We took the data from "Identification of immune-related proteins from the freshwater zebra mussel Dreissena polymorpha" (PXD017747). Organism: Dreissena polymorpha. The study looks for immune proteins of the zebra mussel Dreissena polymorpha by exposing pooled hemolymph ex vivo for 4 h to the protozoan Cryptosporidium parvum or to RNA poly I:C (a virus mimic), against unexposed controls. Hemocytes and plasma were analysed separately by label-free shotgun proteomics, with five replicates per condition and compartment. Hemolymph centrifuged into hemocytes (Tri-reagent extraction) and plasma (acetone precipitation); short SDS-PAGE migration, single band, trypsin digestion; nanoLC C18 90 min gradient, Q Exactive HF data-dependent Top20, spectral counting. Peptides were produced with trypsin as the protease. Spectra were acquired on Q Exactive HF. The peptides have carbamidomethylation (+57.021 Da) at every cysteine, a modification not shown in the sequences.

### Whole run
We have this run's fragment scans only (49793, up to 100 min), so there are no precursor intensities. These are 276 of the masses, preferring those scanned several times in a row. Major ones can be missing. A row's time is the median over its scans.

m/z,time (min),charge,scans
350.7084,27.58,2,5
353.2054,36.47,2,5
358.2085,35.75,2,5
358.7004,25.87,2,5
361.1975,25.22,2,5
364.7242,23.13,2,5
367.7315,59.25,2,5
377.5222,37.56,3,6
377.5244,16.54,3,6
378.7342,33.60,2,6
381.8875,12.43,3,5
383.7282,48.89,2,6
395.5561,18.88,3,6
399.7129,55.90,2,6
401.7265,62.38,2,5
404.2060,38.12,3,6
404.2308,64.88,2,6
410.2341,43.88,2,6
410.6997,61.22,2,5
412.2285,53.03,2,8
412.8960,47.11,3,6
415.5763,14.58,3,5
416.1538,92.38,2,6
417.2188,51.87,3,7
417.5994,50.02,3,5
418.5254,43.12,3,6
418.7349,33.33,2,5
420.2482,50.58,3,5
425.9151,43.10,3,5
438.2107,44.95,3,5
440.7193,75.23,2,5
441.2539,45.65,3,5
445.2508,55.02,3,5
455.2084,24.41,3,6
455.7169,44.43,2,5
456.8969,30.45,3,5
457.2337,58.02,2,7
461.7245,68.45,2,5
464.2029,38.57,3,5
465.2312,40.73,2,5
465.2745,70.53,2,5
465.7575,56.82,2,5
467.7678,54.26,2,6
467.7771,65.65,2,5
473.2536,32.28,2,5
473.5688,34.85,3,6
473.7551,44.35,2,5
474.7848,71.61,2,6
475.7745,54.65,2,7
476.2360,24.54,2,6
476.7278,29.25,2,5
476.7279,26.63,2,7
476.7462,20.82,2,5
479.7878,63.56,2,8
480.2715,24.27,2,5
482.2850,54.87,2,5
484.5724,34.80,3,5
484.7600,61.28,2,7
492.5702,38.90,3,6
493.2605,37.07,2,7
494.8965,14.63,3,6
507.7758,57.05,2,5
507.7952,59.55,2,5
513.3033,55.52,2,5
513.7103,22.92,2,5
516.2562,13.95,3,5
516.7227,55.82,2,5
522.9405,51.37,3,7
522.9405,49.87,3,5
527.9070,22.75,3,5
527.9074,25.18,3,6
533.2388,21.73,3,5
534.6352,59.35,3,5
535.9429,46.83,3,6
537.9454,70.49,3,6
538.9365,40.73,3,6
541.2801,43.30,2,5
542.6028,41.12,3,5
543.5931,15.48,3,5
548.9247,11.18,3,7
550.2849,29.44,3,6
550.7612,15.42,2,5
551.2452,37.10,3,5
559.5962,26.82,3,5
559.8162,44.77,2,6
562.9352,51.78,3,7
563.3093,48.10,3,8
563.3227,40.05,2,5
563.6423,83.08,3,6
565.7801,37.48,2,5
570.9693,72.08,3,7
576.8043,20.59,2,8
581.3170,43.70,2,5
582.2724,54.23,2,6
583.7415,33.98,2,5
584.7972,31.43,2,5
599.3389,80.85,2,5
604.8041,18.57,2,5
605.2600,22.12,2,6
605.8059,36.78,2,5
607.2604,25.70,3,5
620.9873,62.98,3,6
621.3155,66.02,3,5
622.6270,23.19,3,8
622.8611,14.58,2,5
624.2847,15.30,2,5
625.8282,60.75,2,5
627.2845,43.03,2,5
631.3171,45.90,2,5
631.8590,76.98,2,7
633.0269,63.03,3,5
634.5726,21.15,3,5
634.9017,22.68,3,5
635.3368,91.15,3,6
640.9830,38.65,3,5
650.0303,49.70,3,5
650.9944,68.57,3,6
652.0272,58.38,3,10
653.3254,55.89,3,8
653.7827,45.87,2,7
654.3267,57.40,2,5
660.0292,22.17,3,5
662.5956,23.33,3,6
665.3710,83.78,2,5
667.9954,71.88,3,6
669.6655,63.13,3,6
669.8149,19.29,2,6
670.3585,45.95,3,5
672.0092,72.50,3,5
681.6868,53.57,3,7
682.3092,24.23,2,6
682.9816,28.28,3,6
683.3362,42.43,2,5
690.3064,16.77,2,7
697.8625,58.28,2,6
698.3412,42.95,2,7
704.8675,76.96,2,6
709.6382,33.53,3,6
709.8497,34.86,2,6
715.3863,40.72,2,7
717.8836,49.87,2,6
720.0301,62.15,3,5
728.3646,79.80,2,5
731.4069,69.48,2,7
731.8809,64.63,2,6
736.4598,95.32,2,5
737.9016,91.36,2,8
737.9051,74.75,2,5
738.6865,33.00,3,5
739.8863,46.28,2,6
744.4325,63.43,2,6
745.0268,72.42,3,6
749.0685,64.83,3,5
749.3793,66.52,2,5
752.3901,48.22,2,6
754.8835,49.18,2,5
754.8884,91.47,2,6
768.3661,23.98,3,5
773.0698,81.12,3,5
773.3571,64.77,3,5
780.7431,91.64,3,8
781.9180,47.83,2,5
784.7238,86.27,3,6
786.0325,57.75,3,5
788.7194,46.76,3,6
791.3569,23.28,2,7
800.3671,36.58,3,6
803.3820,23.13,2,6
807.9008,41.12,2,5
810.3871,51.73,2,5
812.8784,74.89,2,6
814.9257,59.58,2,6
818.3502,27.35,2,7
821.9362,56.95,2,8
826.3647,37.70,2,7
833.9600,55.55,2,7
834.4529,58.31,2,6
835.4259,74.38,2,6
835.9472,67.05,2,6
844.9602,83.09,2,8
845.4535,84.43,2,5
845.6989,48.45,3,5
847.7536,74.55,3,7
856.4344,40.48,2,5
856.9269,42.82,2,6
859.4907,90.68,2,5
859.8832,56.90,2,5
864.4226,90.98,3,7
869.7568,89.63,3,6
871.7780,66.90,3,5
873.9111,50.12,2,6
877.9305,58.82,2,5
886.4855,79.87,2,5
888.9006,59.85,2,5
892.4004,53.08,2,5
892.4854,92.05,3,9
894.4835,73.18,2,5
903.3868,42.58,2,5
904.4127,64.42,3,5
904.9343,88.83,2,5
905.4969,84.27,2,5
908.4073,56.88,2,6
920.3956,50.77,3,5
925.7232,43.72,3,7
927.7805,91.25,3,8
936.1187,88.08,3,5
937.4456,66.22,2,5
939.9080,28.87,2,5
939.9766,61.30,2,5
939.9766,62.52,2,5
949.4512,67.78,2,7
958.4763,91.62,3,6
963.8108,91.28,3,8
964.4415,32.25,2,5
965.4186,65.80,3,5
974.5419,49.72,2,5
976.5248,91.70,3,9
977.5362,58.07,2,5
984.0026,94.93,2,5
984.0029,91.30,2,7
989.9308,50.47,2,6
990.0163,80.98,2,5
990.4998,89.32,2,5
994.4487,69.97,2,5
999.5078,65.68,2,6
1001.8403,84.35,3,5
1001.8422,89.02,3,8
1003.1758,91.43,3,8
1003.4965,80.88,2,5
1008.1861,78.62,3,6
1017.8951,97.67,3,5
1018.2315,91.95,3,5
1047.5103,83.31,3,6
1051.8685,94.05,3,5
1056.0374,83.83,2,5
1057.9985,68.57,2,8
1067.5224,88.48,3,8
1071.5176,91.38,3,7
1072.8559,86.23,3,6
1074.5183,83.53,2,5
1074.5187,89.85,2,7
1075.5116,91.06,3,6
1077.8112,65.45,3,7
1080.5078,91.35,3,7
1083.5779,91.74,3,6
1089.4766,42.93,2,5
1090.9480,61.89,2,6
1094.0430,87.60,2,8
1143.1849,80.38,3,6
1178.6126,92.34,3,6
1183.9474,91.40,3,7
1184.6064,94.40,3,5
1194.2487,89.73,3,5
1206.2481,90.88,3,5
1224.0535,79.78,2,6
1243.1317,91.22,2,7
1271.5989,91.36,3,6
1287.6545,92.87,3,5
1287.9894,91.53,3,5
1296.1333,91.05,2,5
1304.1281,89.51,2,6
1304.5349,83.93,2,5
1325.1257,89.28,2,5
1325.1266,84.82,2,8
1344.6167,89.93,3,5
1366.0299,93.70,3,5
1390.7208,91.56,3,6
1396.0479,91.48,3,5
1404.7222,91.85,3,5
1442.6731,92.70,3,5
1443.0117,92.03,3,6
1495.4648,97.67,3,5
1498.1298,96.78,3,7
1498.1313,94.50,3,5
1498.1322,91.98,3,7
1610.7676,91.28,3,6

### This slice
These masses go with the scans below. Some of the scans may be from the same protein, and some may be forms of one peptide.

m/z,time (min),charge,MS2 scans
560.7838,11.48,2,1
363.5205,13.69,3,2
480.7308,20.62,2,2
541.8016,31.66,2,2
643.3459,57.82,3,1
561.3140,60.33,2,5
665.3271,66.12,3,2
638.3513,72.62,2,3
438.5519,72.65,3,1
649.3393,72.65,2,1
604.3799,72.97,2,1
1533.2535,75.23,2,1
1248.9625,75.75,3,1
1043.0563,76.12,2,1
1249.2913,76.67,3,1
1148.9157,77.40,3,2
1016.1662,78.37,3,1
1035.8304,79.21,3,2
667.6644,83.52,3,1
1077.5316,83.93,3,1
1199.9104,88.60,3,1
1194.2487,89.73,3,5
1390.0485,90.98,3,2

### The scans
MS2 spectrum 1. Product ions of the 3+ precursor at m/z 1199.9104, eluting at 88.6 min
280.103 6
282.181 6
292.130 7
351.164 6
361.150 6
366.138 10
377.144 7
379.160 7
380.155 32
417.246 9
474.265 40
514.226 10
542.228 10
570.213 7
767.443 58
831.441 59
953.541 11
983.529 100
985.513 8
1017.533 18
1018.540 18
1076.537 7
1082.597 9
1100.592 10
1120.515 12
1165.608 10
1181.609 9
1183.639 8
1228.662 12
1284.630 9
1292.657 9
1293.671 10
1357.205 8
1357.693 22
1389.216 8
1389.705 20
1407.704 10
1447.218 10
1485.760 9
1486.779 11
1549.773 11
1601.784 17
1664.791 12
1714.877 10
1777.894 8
Explained peaks: y3 (417.246), y7 (831.441), y9 (1017.533), y11 (1292.657), y14 (1549.773), y15 (1664.791), y16 (1777.894), y23++ (1284.630), y25++ (1389.705), y26++ (1447.218), b5 (542.228), y7-CH4SO (767.443), y9-CH4SO (953.541), y11-CH4SO (1228.662), b4-H2O (377.144), a5 (514.226), int. PIA (282.181), int. SGF (292.130), int. SSGF (379.160), y9 isotope (1018.540), y11 isotope (1293.671)
Rank 1: YSSGFYDPIAVQ[Deamidated]SEFKIDGEAQFSVPM[Oxidation]AVIER - moderate, 75%
Protein: Uncharacterized protein (DPMN_108715, A0A9D4K9F4), if the peptide is right

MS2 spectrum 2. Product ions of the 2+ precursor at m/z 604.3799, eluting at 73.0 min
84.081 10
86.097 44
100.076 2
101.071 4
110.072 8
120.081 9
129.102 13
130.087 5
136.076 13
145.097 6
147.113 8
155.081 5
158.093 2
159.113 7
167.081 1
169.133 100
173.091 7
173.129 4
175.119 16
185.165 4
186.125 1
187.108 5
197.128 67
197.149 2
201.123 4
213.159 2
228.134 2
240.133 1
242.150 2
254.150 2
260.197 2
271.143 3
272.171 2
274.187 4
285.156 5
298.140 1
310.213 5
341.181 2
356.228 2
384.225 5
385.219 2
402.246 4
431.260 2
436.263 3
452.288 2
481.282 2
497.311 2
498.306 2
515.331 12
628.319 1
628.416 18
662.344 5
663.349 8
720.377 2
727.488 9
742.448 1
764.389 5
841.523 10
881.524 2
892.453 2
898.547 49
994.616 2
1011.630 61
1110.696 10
Explained peaks: y1 (175.119), y2 (274.187), y3 (402.246), y4 (515.331), y5 (628.416), y6 (727.488), y7 (841.523), y8 (898.547), y9 (1011.630), y10 (1110.696), b2 (197.128), b3 (310.213), b5 (481.282), y1-NH3 (158.093), y3-NH3 (385.219), y4-NH3 (498.306), y8-NH3 (881.524), a2 (169.133), int. VI-CO (185.165), int. VI (213.159), int. QV (228.134), int. LQ (242.150), int. IGN (285.156), int. VIGN (384.225), imm(L/I) (86.097), imm(Q) (101.071)
Rank 1: PVIGNVLLQVR - very high, 99%
Protein: Uncharacterized protein (DPMN_108715, A0A9D4K9F4)

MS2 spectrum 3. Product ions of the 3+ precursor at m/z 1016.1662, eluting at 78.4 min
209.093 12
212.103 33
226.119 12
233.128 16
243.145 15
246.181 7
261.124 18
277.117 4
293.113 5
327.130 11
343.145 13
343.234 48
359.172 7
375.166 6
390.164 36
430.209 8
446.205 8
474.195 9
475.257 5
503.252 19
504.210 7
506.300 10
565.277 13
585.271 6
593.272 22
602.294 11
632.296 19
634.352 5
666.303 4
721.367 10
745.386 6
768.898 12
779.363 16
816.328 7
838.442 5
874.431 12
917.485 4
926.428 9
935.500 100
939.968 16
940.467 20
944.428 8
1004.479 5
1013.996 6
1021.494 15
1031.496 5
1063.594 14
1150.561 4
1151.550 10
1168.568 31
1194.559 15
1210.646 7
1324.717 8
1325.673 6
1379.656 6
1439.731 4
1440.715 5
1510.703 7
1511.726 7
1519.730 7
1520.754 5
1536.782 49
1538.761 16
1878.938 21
Explained peaks: y2 (246.181), y3 (343.234), y4 (506.300), y6 (634.352), y8 (838.442), y9 (935.500), y10 (1063.594), y11 (1210.646), y12 (1324.717), y13 (1439.731), y14 (1536.782), y14++ (768.898), y17 (1878.938), y17++ (939.968), y20++ (1151.550), b2 (243.145), b4 (503.252), b5 (632.296), b6 (745.386), b7 (874.431), b8 (1021.494), b9 (1168.568), b11 (1379.656), b12 (1510.703), b2-NH3 (226.119), b8-NH3 (1004.479), b9-H2O (1150.561), int. NP (212.103), int. PY-CO (233.128), int. PY (261.124), int. EF (277.117), int. YE (293.113), int. PDN (327.130), int. PNM (343.145), int. FPN (359.172), int. NPY (375.166), int. PYE (390.164), int. PGFGA (430.209), int. PDNF (474.195), int. NPYE (504.210), int. PGFGAY (593.272), int. PDNFK (602.294), int. PYEIEF (779.363), y17++ isotope (940.467)
Rank 1: KNPYEIEFFPNMPDNFKPGFGAYPVK - very high, 99%
Protein: Uncharacterized protein (DPMN_108715, A0A9D4K9F4)

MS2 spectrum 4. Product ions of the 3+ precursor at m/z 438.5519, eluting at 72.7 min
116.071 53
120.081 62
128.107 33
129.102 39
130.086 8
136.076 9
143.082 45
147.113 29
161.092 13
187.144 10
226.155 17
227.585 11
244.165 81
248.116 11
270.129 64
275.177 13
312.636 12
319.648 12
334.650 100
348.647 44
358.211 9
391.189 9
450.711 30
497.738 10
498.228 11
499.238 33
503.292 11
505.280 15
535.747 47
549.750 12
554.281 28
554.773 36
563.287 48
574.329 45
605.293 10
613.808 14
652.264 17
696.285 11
Explained peaks: y1 (147.113), y2 (244.165), y3 (358.211), y4 (505.280), y9++ (563.287), y10++ (613.808), b6 (696.285), y1-H2O (129.102), y1-NH3 (130.086), y2-H2O (226.155), y8-H2O++ (497.738), y8-NH3++ (498.228), y9-H2O++ (554.281), y9-NH3++ (554.773), y10-NH3++ (605.293), a2 (161.092), imm(F) (120.081)
Rank 1: STLNIEIFNPK + a calcium ion in place of two protons (+37.947 Da) (site open) - high, 90%
Protein: Uncharacterized protein (DPMN_108715, A0A9D4K9F4)

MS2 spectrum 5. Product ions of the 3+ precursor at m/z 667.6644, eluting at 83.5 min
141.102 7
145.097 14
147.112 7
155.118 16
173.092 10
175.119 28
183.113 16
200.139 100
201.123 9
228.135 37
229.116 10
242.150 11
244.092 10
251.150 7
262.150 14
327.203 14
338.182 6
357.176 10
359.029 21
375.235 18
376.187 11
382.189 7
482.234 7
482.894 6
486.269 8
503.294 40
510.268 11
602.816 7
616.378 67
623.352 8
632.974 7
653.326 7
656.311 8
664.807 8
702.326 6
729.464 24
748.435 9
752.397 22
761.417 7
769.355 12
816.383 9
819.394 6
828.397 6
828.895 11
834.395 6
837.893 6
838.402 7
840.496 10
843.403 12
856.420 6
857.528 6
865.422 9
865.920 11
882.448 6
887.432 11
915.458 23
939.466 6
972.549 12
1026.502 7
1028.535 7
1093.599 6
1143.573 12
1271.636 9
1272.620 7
Explained peaks: y1 (175.119), y2 (338.182), y4 (482.234), y6 (769.355), y7 (882.448), y8 (939.466), y9 (1026.502), y15++ (837.893), y16++ (887.432), b2 (228.135), b3 (327.203), y7-NH3 (865.422), y15-H2O++ (828.895), a2 (200.139), int. TAPS (357.176), y15++ isotope (838.402)
Rank 1: NIVLDLTAPSGITWGSYR, carrying a calcium ion in place of two protons (+37.947 Da) at an undetermined site - high, 90%
Protein: Uncharacterized protein (DPMN_108715, A0A9D4K9F4)

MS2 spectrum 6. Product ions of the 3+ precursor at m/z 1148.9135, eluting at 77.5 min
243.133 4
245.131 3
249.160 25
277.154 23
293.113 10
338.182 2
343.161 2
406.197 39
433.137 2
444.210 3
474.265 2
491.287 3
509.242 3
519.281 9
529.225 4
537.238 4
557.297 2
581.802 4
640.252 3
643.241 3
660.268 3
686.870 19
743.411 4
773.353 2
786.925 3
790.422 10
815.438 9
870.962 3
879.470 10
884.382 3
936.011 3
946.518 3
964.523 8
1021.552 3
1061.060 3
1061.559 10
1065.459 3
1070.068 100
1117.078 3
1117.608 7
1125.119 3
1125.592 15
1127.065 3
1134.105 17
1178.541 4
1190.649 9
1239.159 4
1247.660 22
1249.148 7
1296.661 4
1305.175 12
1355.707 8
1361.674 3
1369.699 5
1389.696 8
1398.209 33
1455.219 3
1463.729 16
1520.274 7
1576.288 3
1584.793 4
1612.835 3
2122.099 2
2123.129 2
Explained peaks: y2 (338.182), y4 (509.242), y7 (790.422), y8 (946.518), y10++ (581.802), y12++ (686.870), y13++ (743.411), y14++ (786.925), y15++ (815.438), y16++ (879.470), y17++ (936.011), y18++ (964.523), y19++ (1021.552), y20++ (1070.068), y21++ (1134.105), y22++ (1190.649), y23++ (1247.660), y24++ (1305.175), y25++ (1369.699), y26++ (1398.209), y27++ (1463.729), y28++ (1520.274), y29++ (1584.793), b2 (277.154), b3 (406.197), b4 (519.281), b9 (1065.459), b10 (1178.541), y12-NH3 (1355.707), y15-NH3 (1612.835), y16-NH3++ (870.962), y20-NH3 (2122.099), y20-H2O++ (1061.060), y20-NH3++ (1061.559), y21-NH3++ (1125.592), y23-NH3++ (1239.159), y24-NH3++ (1296.661), y26-NH3++ (1389.696), y27-NH3++ (1455.219), y29-NH3++ (1576.288), a2 (249.160), a4 (491.287), int. EL (243.133), int. LM (245.131), int. YE (293.113), int. DNL (343.161), int. MGED (433.137), int. YELM (537.238)
Rank 1: IYELMGEDNLQPNGIQGSLPLSERPALGNYR - very high, 99%
Protein: Uncharacterized protein (DPMN_108715, A0A9D4K9F4)

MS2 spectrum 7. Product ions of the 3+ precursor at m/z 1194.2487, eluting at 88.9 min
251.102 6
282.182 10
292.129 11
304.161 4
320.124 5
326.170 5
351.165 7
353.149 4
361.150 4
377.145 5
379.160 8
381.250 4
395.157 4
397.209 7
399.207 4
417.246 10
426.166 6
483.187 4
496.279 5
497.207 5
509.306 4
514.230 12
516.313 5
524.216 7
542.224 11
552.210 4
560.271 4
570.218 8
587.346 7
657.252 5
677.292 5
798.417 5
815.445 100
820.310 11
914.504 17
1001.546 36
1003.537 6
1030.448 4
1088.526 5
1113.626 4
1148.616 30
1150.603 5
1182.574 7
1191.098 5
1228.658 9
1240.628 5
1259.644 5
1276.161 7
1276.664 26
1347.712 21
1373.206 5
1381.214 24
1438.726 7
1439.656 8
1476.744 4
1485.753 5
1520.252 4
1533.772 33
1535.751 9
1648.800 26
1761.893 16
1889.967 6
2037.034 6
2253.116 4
Explained peaks: y2 (304.161), y3 (417.246), y4 (516.313), y5 (587.346), y7 (815.445), y8 (914.504), y9 (1001.546), y10 (1148.616), y11 (1276.664), y12 (1347.712), y13 (1476.744), y14 (1533.772), y15 (1648.800), y16 (1761.893), y17 (1889.967), y18 (2037.034), y20 (2253.116), y21++ (1191.098), y22++ (1240.628), y23++ (1276.161), y25++ (1381.214), y26++ (1438.726), y27++ (1520.252), b2 (251.102), b4 (395.157), b5 (542.224), b7 (820.310), b9 (1030.448), y7-NH3 (798.417), y11-NH3 (1259.644), y21-NH3++ (1182.574), b3-H2O (320.124), b4-H2O (377.145), b5-H2O (524.216), a5 (514.230), int. PIA (282.182), int. SGF (292.129), int. DPI (326.170), int. SSGF (379.160), int. PIAV (381.250), int. DPIA (397.209), int. VPMA (399.207), int. FYD (426.166), int. GFYD (483.187), int. PIAVQ (509.306)
Rank 1: YSSGFYDPIAVQSEFKIDGEAQFSVPMAVIER - very high, 99%
Protein: Uncharacterized protein (DPMN_108715, A0A9D4K9F4)

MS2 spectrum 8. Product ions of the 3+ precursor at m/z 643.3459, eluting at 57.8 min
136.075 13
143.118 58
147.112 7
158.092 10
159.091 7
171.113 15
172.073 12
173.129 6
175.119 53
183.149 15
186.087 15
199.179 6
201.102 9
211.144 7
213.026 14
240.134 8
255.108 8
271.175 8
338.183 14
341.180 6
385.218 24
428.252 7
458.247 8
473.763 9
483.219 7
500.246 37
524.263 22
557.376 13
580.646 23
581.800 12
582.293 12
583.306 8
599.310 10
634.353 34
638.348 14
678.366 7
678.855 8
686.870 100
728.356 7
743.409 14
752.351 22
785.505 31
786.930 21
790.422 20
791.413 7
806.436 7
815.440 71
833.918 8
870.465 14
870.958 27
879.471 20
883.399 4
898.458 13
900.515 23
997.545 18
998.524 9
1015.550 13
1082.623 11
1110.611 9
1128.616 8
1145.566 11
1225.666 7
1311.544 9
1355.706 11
Against scan 6, the neutral mass is about 1516.70 Da lighter. Shared peaks include scan 6's y2, y7, y10++, y12++, y13++, y14++, y15++ and y16++.
Explained peaks: y1 (175.119), y2 (338.183), y7 (790.422), y8++ (473.763), y10++ (581.800), y11++ (638.348), y12++ (686.870), y13++ (743.409), y14++ (786.930), y15++ (815.440), y16++ (879.471), b2 (171.113), y1-NH3 (158.092), y10-NH3 (1145.566), y12-NH3 (1355.706), y15-H2O++ (806.436), y16-H2O++ (870.465), y16-NH3++ (870.958), a2 (143.118), a3 (271.175), int. GN (172.073), int. LP-CO (183.149), int. QG (186.087), int. LP (211.144), imm(Y) (136.075)
Rank 1: GIQGSLPLSERPALGNYR - high, 90%
Protein: Uncharacterized protein (DPMN_108715, A0A9D4K9F4)

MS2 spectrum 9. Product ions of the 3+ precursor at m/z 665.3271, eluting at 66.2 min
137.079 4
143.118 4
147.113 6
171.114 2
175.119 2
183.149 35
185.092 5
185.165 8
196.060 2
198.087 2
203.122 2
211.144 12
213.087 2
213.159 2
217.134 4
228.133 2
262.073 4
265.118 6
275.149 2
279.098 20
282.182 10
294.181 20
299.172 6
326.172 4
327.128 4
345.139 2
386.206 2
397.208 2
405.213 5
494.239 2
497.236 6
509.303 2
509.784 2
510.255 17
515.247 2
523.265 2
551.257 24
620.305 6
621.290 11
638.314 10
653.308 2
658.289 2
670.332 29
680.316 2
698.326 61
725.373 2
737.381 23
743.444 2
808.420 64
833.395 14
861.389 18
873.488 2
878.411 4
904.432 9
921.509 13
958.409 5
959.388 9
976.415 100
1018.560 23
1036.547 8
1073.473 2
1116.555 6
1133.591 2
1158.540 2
Explained peaks: y1 (147.113), y2 (294.181), y4 (510.255), y5 (638.314), y6 (737.381), y7 (808.420), y8 (921.509), y9 (1018.560), y9++ (509.784), y10 (1133.591), b4 (494.239), b5 (551.257), b6 (698.326), b7 (861.389), b8 (976.415), b9 (1073.473), y3-H2O (405.213), y5-H2O (620.305), y5-NH3 (621.290), y10-NH3 (1116.555), b6-H2O (680.316), b8-H2O (958.409), b8-NH3 (959.388), a5 (523.265), a6 (670.332), a7 (833.395), int. AV-CO (143.118), int. AV (171.114), int. PI-CO (183.149), int. DP-CO (185.092), int. PI (211.144), int. DP (213.087), int. VQ (228.133), int. YD (279.098), int. PIA (282.182), int. AVQ (299.172), int. DPI (326.172), int. QSE-H2O (327.128), int. QSE (345.139), int. AVQS (386.206), int. DPIA (397.208)
Rank 1: RYSSGFYDPIAVQSEFK - very high, 99%
Protein: Uncharacterized protein (DPMN_108715, A0A9D4K9F4)

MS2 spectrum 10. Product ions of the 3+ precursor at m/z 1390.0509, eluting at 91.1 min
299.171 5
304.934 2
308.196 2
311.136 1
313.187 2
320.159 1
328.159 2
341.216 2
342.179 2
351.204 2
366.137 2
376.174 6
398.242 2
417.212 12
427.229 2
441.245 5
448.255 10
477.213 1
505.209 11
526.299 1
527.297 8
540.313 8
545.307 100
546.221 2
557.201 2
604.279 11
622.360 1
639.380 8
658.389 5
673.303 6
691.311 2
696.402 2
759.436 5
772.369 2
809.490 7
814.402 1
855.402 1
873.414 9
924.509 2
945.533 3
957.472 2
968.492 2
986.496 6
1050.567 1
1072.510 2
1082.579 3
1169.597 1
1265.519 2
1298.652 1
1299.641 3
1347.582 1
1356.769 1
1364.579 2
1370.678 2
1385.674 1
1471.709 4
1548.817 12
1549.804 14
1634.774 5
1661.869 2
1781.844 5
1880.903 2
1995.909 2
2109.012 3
Explained peaks: y3 (351.204), y4 (448.255), y5 (545.307), y6 (658.389), y7 (759.436), y9 (945.533), y14 (1548.817), y15 (1661.869), b3 (313.187), b4 (441.245), b5 (540.313), b6 (639.380), b7 (696.402), b8 (809.490), b9 (924.509), b11 (1082.579), b12 (1169.597), b13 (1298.652), b14 (1385.674), b6-NH3 (622.360), int. AQV (299.171), int. IPP (308.196), int. QAQ (328.159), int. PPF (342.179), int. QAQV (427.229), int. PMFE (505.209), int. PMFEV (604.279), int. PMFEVS (691.311)
Rank 1: IQAQVVGLDSASESQNFEVLEYVLPMFEVSVTIPPFGK - very high, 99%
Protein: Uncharacterized protein (DPMN_108715, A0A9D4K9F4)

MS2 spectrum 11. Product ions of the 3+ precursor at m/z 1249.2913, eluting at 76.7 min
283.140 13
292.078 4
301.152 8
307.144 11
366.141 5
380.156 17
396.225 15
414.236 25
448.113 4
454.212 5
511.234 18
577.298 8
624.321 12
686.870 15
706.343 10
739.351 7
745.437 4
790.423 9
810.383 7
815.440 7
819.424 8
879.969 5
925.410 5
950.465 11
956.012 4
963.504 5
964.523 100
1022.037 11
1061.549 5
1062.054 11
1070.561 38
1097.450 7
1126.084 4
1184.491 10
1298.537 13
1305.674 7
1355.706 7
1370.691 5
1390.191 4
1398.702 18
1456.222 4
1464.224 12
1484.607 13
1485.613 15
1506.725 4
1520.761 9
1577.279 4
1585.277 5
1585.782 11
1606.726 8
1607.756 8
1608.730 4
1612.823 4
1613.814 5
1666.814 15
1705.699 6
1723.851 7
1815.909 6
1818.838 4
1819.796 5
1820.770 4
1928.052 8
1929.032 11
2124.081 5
Relative to scan 6, the neutral mass is about 301.13 Da heavier. Recurring here: scan 6's y7, y12++, y15++ and y18++.
Explained peaks: y7 (790.423), y12++ (686.870), y15++ (815.440), y18 (1928.052), y18++ (964.523), y19++ (1022.037), y20++ (1070.561), y24++ (1305.674), y26++ (1398.702), y27++ (1464.224), y28++ (1520.761), y29++ (1585.277), y30++ (1666.814), b3 (301.152), b4 (414.236), b5 (577.298), b6 (706.343), b7 (819.424), b8 (950.465), b16 (1818.838), y12-NH3 (1355.706), y18-NH3++ (956.012), y20-H2O++ (1061.549), y20-NH3++ (1062.054), y21-NH3++ (1126.084), y26-NH3++ (1390.191), b3-H2O (283.140), b4-H2O (396.225), y29++ isotope (1585.782)
Rank 1: GDKIYELMGEDNLQPN[Deamidated]GIQGSLPLSERPALGNYR - high, 90%
Protein: Uncharacterized protein (DPMN_108715, A0A9D4K9F4)

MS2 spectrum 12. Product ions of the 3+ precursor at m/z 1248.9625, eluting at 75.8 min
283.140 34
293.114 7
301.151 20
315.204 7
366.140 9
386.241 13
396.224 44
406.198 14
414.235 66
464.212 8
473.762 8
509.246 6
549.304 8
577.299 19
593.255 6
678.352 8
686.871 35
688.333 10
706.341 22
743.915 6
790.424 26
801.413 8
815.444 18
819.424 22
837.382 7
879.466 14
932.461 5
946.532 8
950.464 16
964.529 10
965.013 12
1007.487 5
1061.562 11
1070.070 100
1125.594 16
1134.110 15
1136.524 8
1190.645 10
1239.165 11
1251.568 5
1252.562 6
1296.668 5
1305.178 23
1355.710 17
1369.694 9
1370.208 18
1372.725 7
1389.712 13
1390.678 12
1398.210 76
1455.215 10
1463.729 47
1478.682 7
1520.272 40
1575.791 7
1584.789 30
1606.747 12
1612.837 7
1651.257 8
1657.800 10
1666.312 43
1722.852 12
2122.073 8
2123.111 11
Relative to scan 11, the neutral mass is about 0.99 Da lighter. The peaks in common include that scan's b5, b6, b7, b8, y7, y12++, y15++ and y18++. Moved by the same mass, divided by the ion's charge: scan 11's y20++ to 1070.070, y24++ to 1305.178, y26++ to 1398.210, y27++ to 1463.729, y28++ to 1520.272.
Explained peaks: y4 (509.246), y7 (790.424), y8 (946.532), y8++ (473.762), y12 (1372.725), y12++ (686.871), y15++ (815.444), y16++ (879.466), y18++ (964.529), y20++ (1070.070), y21++ (1134.110), y22++ (1190.645), y24++ (1305.178), y25++ (1369.694), y26++ (1398.210), y27++ (1463.729), y28++ (1520.272), y29++ (1584.789), y30++ (1666.312), y31++ (1722.852), b3 (301.151), b4 (414.235), b5 (577.299), b6 (706.341), b7 (819.424), b8 (950.464), b9 (1007.487), b10 (1136.524), b11 (1251.568), b13 (1478.682), b14 (1606.747), y12-NH3 (1355.710), y12-NH3++ (678.352), y15-NH3 (1612.837), y20-NH3++ (1061.562), y21-NH3++ (1125.594), y23-NH3++ (1239.165), y24-NH3++ (1296.668), y26-NH3++ (1389.712), y27-NH3++ (1455.215), y29-H2O++ (1575.791), y30-NH3++ (1657.800), b3-H2O (283.140), b4-H2O (396.224), b6-H2O (688.333), b7-H2O (801.413), b8-H2O (932.461), a4 (386.241), a5 (549.304), int. YE (293.114), int. IYE (406.198), b11 isotope (1252.562)
Rank 1: GDKIYELMGEDNLQPNGIQGSLPLSERPALGNYR - very high, 99%
Protein: Uncharacterized protein (DPMN_108715, A0A9D4K9F4)

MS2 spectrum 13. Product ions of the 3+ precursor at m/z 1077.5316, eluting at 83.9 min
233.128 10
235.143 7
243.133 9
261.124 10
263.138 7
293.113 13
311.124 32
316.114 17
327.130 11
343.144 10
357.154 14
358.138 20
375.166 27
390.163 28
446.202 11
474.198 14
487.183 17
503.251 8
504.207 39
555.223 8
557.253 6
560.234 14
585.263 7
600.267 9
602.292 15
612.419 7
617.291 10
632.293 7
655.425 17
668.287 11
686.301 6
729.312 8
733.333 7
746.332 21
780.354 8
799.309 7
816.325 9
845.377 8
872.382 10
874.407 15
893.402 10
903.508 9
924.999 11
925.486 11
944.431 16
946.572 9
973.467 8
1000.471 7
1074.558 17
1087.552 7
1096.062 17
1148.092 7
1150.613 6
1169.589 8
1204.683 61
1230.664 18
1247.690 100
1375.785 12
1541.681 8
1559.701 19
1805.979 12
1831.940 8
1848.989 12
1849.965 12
Explained peaks: y5 (655.425), y11 (1247.690), y12 (1375.785), y16 (1848.989), y16++ (924.999), y19++ (1096.062), y20++ (1169.589), b3 (375.166), b4 (504.207), b5 (617.291), b6 (746.332), b7 (893.402), y11-NH3 (1230.664), y16-NH3 (1831.940), y19-NH3++ (1087.552), b3-H2O (357.154), b3-NH3 (358.138), b4-NH3 (487.183), b5-NH3 (600.267), b6-NH3 (729.312), int. PY-CO (233.128), int. EI (243.133), int. PY (261.124), int. YE (293.113), int. PDN (327.130), int. PNM (343.144), int. PYE (390.163), int. PDNF (474.198), int. PYEI (503.251), int. PNMPD (555.223), int. PDNFK (602.292), int. PYEIE (632.293)
Rank 1: NPYEIEFFPNMPDNFKPGFGAYPVK[Carbamyl]IR - very low, 35%
Protein: Uncharacterized protein (DPMN_108715, A0A9D4K9F4), if the peptide is right

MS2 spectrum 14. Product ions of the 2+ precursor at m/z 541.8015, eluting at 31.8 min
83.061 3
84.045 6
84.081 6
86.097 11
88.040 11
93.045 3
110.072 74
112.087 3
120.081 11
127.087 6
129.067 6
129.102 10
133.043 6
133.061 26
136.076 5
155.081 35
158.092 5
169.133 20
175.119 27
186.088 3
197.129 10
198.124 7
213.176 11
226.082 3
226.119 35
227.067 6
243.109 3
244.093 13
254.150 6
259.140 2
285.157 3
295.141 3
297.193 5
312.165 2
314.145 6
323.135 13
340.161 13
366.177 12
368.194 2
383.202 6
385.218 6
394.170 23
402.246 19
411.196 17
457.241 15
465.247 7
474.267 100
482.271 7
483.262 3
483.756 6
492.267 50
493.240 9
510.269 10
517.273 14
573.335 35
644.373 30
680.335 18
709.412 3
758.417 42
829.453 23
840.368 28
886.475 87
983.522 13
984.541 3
Explained peaks: y1 (175.119), y4 (474.267), y5 (573.335), y6 (644.373), y7 (758.417), y8 (829.453), y9 (886.475), y10 (983.522), y10++ (492.267), b2 (197.129), b3 (254.150), b6 (510.269), y1-NH3 (158.092), y2-NH3 (259.140), y4-NH3 (457.241), y10-H2O++ (483.262), y10-NH3++ (483.756), b6-NH3 (493.240), a2 (169.133), a6 (482.271), int. PG-CO (127.087), int. GA (129.067), int. PG (155.081), int. AN (186.088), int. PGA (226.119), int. GAN (243.109), int. NAV (285.157), int. GANA (314.145), int. PGAN (340.161), int. PGANA (411.196), imm(R-NH3) (112.087)
Rank 1: VPGANAVPTTR - very high, 99%
Protein: Uncharacterized protein (DPMN_108715, A0A9D4K9F4)

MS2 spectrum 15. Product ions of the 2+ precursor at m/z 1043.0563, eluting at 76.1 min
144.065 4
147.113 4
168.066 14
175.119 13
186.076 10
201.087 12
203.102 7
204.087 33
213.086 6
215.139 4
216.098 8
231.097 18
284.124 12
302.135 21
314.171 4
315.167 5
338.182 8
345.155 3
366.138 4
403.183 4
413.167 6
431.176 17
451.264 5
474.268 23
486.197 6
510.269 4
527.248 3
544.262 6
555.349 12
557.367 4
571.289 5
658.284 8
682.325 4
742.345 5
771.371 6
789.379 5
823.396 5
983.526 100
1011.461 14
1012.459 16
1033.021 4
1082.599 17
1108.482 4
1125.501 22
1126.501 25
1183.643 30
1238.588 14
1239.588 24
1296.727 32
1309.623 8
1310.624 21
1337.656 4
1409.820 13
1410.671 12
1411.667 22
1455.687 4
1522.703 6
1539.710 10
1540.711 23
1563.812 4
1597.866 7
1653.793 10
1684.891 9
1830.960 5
Relative to scan 14, the neutral mass is about 1002.51 Da heavier. The peaks in common include that scan's y1, y4 and y10.
Explained peaks: y1 (175.119), y4 (474.268), y10 (983.526), y11 (1082.599), y12 (1183.643), y13 (1296.727), y14 (1409.820), y16 (1597.866), y17 (1684.891), b2 (201.087), b3 (302.135), b8 (789.379), b3-H2O (284.124), b6-H2O (527.248), b7-H2O (658.284), b8-H2O (771.371), int. TT (203.102), int. ET-H2O (213.086), int. LT (215.139), int. ET (231.097), int. PGANAV (510.269)
Rank 1: AETVSGMILTVPGANAVPTTR - very high, 99%
Protein: Uncharacterized protein (DPMN_108715, A0A9D4K9F4)

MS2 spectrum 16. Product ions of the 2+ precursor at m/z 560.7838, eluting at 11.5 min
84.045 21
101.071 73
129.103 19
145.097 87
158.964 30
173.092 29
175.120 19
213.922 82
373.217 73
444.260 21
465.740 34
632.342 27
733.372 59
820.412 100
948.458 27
Explained peaks: y1 (175.120), y3 (373.217), y4 (444.260), y6 (632.342), y7 (733.372), y8 (820.412), y9 (948.458), b2 (173.092), y9-H2O++ (465.740), a2 (145.097), imm(Q-NH3) (84.045), imm(Q) (101.071)
Rank 1: TAQSTSTAPTR - very high, 99%
Protein: Uncharacterized protein (DPMN_108715, A0A9D4K9F4)

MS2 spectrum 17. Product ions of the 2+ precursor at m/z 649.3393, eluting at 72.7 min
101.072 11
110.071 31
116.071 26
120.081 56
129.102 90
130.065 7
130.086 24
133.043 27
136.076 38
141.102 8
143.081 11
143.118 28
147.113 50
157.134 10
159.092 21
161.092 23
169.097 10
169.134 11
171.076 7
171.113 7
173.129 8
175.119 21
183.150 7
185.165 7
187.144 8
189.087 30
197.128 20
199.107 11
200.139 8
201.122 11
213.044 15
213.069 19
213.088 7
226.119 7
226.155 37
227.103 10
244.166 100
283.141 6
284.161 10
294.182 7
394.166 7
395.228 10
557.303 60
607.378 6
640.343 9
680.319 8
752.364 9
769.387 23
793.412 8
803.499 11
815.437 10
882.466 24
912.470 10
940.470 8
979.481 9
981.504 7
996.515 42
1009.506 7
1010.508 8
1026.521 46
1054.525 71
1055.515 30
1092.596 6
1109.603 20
Compared with scan 4, the neutral mass is about 15.97 Da lighter. Shared peaks include scan 4's y1 and y2. Shifted by that mass: that scan's b6 to 680.319.
Explained peaks: y1 (147.113), y2 (244.166), y6 (769.387), y7 (882.466), y8 (996.515), y9 (1109.603), b2 (189.087), b6 (680.319), b7 (793.412), b8 (940.470), b9 (1054.525), y1-H2O (129.102), y1-NH3 (130.086), y2-H2O (226.155), y6-NH3 (752.364), y8-NH3 (979.481), b2-H2O (171.076), b3-H2O (284.161), a2 (161.092), a9 (1026.521), prec-H2O++ (640.343), imm(F) (120.081)
Rank 1: STLNIEIFNPK plus a sodium ion in place of a proton (+21.982 Da), site not determined - high, 90%
Protein: Uncharacterized protein (DPMN_108715, A0A9D4K9F4)

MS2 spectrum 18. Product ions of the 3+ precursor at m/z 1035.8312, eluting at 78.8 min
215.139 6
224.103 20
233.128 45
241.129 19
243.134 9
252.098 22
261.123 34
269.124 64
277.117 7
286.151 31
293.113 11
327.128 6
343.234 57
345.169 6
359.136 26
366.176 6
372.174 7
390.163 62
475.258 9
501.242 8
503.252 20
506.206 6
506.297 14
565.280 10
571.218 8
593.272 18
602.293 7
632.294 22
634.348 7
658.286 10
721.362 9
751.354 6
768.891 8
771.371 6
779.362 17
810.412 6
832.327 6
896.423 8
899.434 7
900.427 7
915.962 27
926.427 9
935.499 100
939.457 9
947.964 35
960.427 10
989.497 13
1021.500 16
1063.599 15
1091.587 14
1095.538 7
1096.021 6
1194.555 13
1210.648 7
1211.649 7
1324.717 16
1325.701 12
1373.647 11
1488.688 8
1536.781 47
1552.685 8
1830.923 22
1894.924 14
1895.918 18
Explained peaks: y3 (343.234), y4 (506.297), y6 (634.348), y9 (935.499), y10 (1063.599), y11 (1210.648), y12 (1324.717), y14 (1536.781), y14++ (768.891), y16++ (899.434), y17 (1894.924), y17++ (947.964), y18++ (1021.500), b2 (286.151), y17-CH4SO (1830.923), y17-CH4SO++ (915.962), y17-NH3++ (939.457), y18-CH4SO++ (989.497), b2-NH3 (269.124), b3-NH3 (366.176), b5-NH3 (658.286), b6-NH3 (771.371), b7-NH3 (900.427), b9-NH3 (1194.555), b12-NH3 (1552.685), int. EI-CO (215.139), int. PY-CO (233.128), int. EI (243.134), int. PY (261.123), int. EF (277.117), int. YE (293.113), int. PDN (327.128), int. PNM[Oxidation] (359.136), int. EIE (372.174), int. PYE (390.163), int. PYEI (503.252), int. FPNM[Oxidation] (506.206), int. PNM[Oxidation]PD (571.218), int. PGFGAY (593.272), int. PDNFK (602.293), int. PYEIE (632.294), int. PYEIEF (779.362), y11 isotope (1211.649), y17 isotope (1895.918)
Rank 1: K[Carbamyl]NPYEIEFFPNM[Oxidation]PDNFKPGFGAYPVK - very low, 35% / [Carbamyl]-KNPYEIEFFPNM[Oxidation]PDNFKPGFGAYPVK - very low, 5%
The peaks do not settle the modification site.
Protein: Uncharacterized protein (DPMN_108715, A0A9D4K9F4), if the peptide is right

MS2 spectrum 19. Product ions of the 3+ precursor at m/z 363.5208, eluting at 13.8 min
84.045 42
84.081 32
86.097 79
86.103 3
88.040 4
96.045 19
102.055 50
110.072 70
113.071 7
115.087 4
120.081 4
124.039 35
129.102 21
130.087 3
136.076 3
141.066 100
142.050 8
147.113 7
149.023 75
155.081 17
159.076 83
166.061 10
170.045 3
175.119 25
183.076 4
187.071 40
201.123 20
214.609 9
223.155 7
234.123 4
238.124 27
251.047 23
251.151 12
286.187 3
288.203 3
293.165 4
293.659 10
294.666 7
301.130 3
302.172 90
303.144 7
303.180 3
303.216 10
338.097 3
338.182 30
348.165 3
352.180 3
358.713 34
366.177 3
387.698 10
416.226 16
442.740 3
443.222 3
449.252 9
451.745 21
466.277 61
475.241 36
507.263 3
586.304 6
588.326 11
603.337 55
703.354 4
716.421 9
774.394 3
Explained peaks: y1 (147.113), y2 (303.216), y3 (466.277), y4 (603.337), y4++ (302.172), y5 (716.421), y5++ (358.713), y6++ (416.226), y7++ (451.745), b2 (187.071), y1-H2O (129.102), y1-NH3 (130.087), y2-NH3 (286.187), y3-NH3 (449.252), y4-NH3 (586.304), y4-NH3++ (293.659), y7-H2O++ (442.740), y8-H2O++ (507.263), a2 (159.076), int. IH-CO (223.155), int. IH (251.151), int. HY (301.130), int. DIH (366.177), imm(E-H2O) (84.045), imm(K-NH3) (84.081), imm(L/I) (86.097), imm(D) (88.040), imm(E) (102.055), imm(H) (110.072), imm(Y) (136.076)
Rank 1: GEADIHYRK - very high, 99%
Protein: Uncharacterized protein (DPMN_108715, A0A9D4K9F4)

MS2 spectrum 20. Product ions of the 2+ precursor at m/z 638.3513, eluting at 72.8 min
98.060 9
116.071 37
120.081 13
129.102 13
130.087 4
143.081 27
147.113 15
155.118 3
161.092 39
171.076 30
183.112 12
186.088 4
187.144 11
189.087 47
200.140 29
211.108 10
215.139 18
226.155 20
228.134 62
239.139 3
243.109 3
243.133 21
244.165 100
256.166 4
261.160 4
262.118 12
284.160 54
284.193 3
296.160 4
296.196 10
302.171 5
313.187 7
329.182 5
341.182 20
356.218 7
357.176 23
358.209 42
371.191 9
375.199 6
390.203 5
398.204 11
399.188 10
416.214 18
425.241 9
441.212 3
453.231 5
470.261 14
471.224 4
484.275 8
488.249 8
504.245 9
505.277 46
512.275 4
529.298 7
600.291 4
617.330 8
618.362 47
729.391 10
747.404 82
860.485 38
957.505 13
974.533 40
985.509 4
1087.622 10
Relative to scan 17, this peptide measures about 21.98 Da lighter. The peaks in common include that scan's b2, y1 and y2. Shifted by that mass: scan 17's y6 to 747.404, y7 to 860.485, y8 to 974.533, y9 to 1087.622.
Explained peaks: y1 (147.113), y2 (244.165), y3 (358.209), y4 (505.277), y5 (618.362), y6 (747.404), y7 (860.485), y8 (974.533), y9 (1087.622), b2 (189.087), b3 (302.171), b4 (416.214), b5 (529.298), y1-H2O (129.102), y1-NH3 (130.087), y2-H2O (226.155), y3-NH3 (341.182), y4-NH3 (488.249), y6-H2O (729.391), y8-NH3 (957.505), b2-H2O (171.076), b3-H2O (284.160), b4-H2O (398.204), b4-NH3 (399.188), b5-NH3 (512.275), a2 (161.092), int. TL-CO (187.144), int. LN-CO (200.140), int. TL (215.139), int. LN (228.134), int. IE (243.133), int. IF (261.160), int. FN (262.118), int. TLN (329.182), int. IEI (356.218), int. NIE (357.176), int. EIF (390.203), int. LNIE (470.261), int. EIFN (504.245), imm(F) (120.081)
Rank 1: STLNIEIFNPK - very high, 99%
Protein: Uncharacterized protein (DPMN_108715, A0A9D4K9F4)

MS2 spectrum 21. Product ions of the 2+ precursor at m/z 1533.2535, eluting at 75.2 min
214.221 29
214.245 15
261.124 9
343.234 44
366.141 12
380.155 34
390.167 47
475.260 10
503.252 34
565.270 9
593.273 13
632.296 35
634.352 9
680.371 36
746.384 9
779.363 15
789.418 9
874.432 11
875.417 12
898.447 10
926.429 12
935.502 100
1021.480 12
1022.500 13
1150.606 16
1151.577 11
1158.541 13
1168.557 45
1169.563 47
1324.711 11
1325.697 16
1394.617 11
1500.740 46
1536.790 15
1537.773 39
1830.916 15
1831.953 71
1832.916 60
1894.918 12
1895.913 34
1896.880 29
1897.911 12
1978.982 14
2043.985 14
Explained peaks: y3 (343.234), y6 (634.352), y9 (935.502), y12 (1324.711), y14 (1536.790), y17 (1894.918), b4 (503.252), b5 (632.296), b7 (874.432), b8 (1021.480), b9 (1168.557), y17-CH4SO (1830.916), int. PYE (390.167), int. PGFGAY (593.273), int. PYEIEF (779.363), b9 isotope (1169.563), y17 isotope (1895.913)
Rank 1: KNPYEIEFFPNM[Oxidation]PDNFKPGFGAYPVK selected as M+3 - moderate, 80% / KN[Deamidated]PYEIEFFPNM[Oxidation]PDNFKPGFGAYPVK selected as M+2 - very low, 10%
The extra dalton could be deamidation or an isotope peak.
Protein: Uncharacterized protein (DPMN_108715, A0A9D4K9F4)

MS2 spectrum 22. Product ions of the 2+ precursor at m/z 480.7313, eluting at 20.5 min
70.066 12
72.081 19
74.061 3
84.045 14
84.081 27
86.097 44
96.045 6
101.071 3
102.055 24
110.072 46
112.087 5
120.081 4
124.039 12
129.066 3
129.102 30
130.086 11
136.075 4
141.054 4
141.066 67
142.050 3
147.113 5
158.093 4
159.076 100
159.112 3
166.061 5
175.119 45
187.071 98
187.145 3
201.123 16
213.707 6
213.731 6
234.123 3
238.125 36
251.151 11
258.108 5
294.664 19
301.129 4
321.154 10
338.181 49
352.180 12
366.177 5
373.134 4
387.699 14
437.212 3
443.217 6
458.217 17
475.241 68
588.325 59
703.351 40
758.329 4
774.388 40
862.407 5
Against scan 19, this peptide measures about 128.09 Da lighter. The peaks in common include that scan's b2. Shifted by that mass, divided by the ion's charge: scan 19's y2 to 175.119 (y1 here), y3 to 338.181 (y2 here), y4 to 475.241 (y3 here), y5 to 588.325 (y4 here), y5++ to 294.664 (y4++ here).
Explained peaks: y1 (175.119), y2 (338.181), y3 (475.241), y4 (588.325), y4++ (294.664), y5 (703.351), y5++ (352.180), y6 (774.388), y6++ (387.699), b2 (187.071), b3 (258.108), b4 (373.134), y1-NH3 (158.093), y2-NH3 (321.154), y3-NH3 (458.217), y7-H2O++ (443.217), a2 (159.076), int. IH (251.151), int. HY (301.129), int. DIH (366.177), int. ADIH (437.212), imm(E-H2O) (84.045), imm(L/I) (86.097), imm(E) (102.055), imm(H) (110.072), imm(R-NH3) (112.087), imm(Y) (136.075)
Rank 1: GEADIHYR - very high, 99%
Protein: Uncharacterized protein (DPMN_108715, A0A9D4K9F4)

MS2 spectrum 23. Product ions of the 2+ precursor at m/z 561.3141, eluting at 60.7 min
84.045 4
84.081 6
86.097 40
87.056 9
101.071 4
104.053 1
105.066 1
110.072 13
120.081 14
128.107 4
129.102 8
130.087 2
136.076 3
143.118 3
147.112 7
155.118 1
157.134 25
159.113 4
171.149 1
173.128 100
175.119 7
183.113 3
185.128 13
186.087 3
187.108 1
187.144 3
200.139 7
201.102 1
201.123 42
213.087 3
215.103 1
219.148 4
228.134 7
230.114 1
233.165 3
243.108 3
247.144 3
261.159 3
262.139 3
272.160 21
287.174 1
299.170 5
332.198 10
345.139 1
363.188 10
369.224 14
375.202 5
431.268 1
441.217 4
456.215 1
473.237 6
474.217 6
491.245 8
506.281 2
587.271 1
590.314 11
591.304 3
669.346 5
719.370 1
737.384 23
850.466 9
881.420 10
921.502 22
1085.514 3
Explained peaks: y1 (147.112), y2 (262.139), y3 (363.188), y4 (491.245), y5 (590.314), y6 (737.384), y7 (850.466), y8 (921.502), b2 (201.123), b3 (272.160), y1-H2O (129.102), y1-NH3 (130.087), y4-H2O (473.237), y4-NH3 (474.217), y6-H2O (719.370), b2-H2O (183.113), a2 (173.128), int. IA-CO (157.134), int. IA (185.128), int. VQ-CO (200.139), int. FV-CO (219.148), int. VQ (228.134), int. QT (230.114), int. IF-CO (233.165), int. FV (247.144), int. IF (261.159), int. AIF (332.198), int. QTD (345.139), int. FVQ (375.202), int. AIFV (431.268), imm(Q-NH3) (84.045), imm(K-NH3) (84.081), imm(L/I) (86.097), imm(Q) (101.071), imm(F) (120.081)
Rank 1: SIAIFVQTDK - high, 85% / SLAIFVQTDK - very low, 15%
Mass alone cannot separate the I and L versions.
Protein: Uncharacterized protein (DPMN_108715, A0A9D4K9F4)

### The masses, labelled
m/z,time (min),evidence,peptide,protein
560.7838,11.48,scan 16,TAQSTSTAPTR,Uncharacterized protein (A0A9D4K9F4)
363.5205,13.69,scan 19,GEADIHYRK,Uncharacterized protein (A0A9D4K9F4)
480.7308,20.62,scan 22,GEADIHYR,Uncharacterized protein (A0A9D4K9F4)
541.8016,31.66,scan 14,VPGANAVPTTR,Uncharacterized protein (A0A9D4K9F4)
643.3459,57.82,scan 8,GIQGSLPLSERPALGNYR,Uncharacterized protein (A0A9D4K9F4)
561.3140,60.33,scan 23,SIAIFVQTDK,Uncharacterized protein (A0A9D4K9F4)
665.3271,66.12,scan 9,RYSSGFYDPIAVQSEFK,Uncharacterized protein (A0A9D4K9F4)
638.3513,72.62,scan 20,STLNIEIFNPK,Uncharacterized protein (A0A9D4K9F4)
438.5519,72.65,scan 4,"STLNIEIFNPK and a calcium ion in place of two protons (+37.947 Da), position not fixed by the fragments",Uncharacterized protein (A0A9D4K9F4)
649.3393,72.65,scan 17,STLNIEIFNPK with a sodium ion in place of a proton (+21.982 Da) (unlocalised),Uncharacterized protein (A0A9D4K9F4)
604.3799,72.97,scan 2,PVIGNVLLQVR,Uncharacterized protein (A0A9D4K9F4)
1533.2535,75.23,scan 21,KNPYEIEFFPNM[Oxidation]PDNFKPGFGAYPVK selected as M+3 (uncertain),Uncharacterized protein (A0A9D4K9F4)
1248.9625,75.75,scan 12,GDKIYELMGEDNLQPNGIQGSLPLSERPALGNYR,Uncharacterized protein (A0A9D4K9F4)
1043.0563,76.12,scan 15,AETVSGMILTVPGANAVPTTR,Uncharacterized protein (A0A9D4K9F4)
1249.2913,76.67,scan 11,GDKIYELMGEDNLQPN[Deamidated]GIQGSLPLSERPALGNYR,Uncharacterized protein (A0A9D4K9F4)
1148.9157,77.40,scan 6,IYELMGEDNLQPNGIQGSLPLSERPALGNYR,Uncharacterized protein (A0A9D4K9F4)
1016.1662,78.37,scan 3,KNPYEIEFFPNMPDNFKPGFGAYPVK,Uncharacterized protein (A0A9D4K9F4)
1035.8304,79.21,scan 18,K[Carbamyl]NPYEIEFFPNM[Oxidation]PDNFKPGFGAYPVK (only a guess),"Uncharacterized protein (A0A9D4K9F4), if the peptide is right"
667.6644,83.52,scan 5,NIVLDLTAPSGITWGSYR with a calcium ion in place of two protons (+37.947 Da); the site is not settled,Uncharacterized protein (A0A9D4K9F4)
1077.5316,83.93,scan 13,NPYEIEFFPNMPDNFKPGFGAYPVK[Carbamyl]IR (only a guess),"Uncharacterized protein (A0A9D4K9F4), if the peptide is right"
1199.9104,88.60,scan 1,YSSGFYDPIAVQ[Deamidated]SEFKIDGEAQFSVPM[Oxidation]AVIER (uncertain),"Uncharacterized protein (A0A9D4K9F4), if the peptide is right"
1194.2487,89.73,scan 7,YSSGFYDPIAVQSEFKIDGEAQFSVPMAVIER,Uncharacterized protein (A0A9D4K9F4)
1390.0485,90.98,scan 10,IQAQVVGLDSASESQNFEVLEYVLPMFEVSVTIPPFGK,Uncharacterized protein (A0A9D4K9F4)

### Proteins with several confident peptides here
- Scans 2, 3, 4, 5, 6, 7, 8, 9, 10, 11, 12, 14, 15, 16, 17, 19, 20, 21, 22 and 23: 16 peptides of Uncharacterized protein (DPMN_108715, A0A9D4K9F4). These scans cover residues 87-107, 112-140, 163-172, 197-279, 298-308, 310-342 and 369-402 of its 1146 residues. Scans 1, 13 and 18 may belong here too.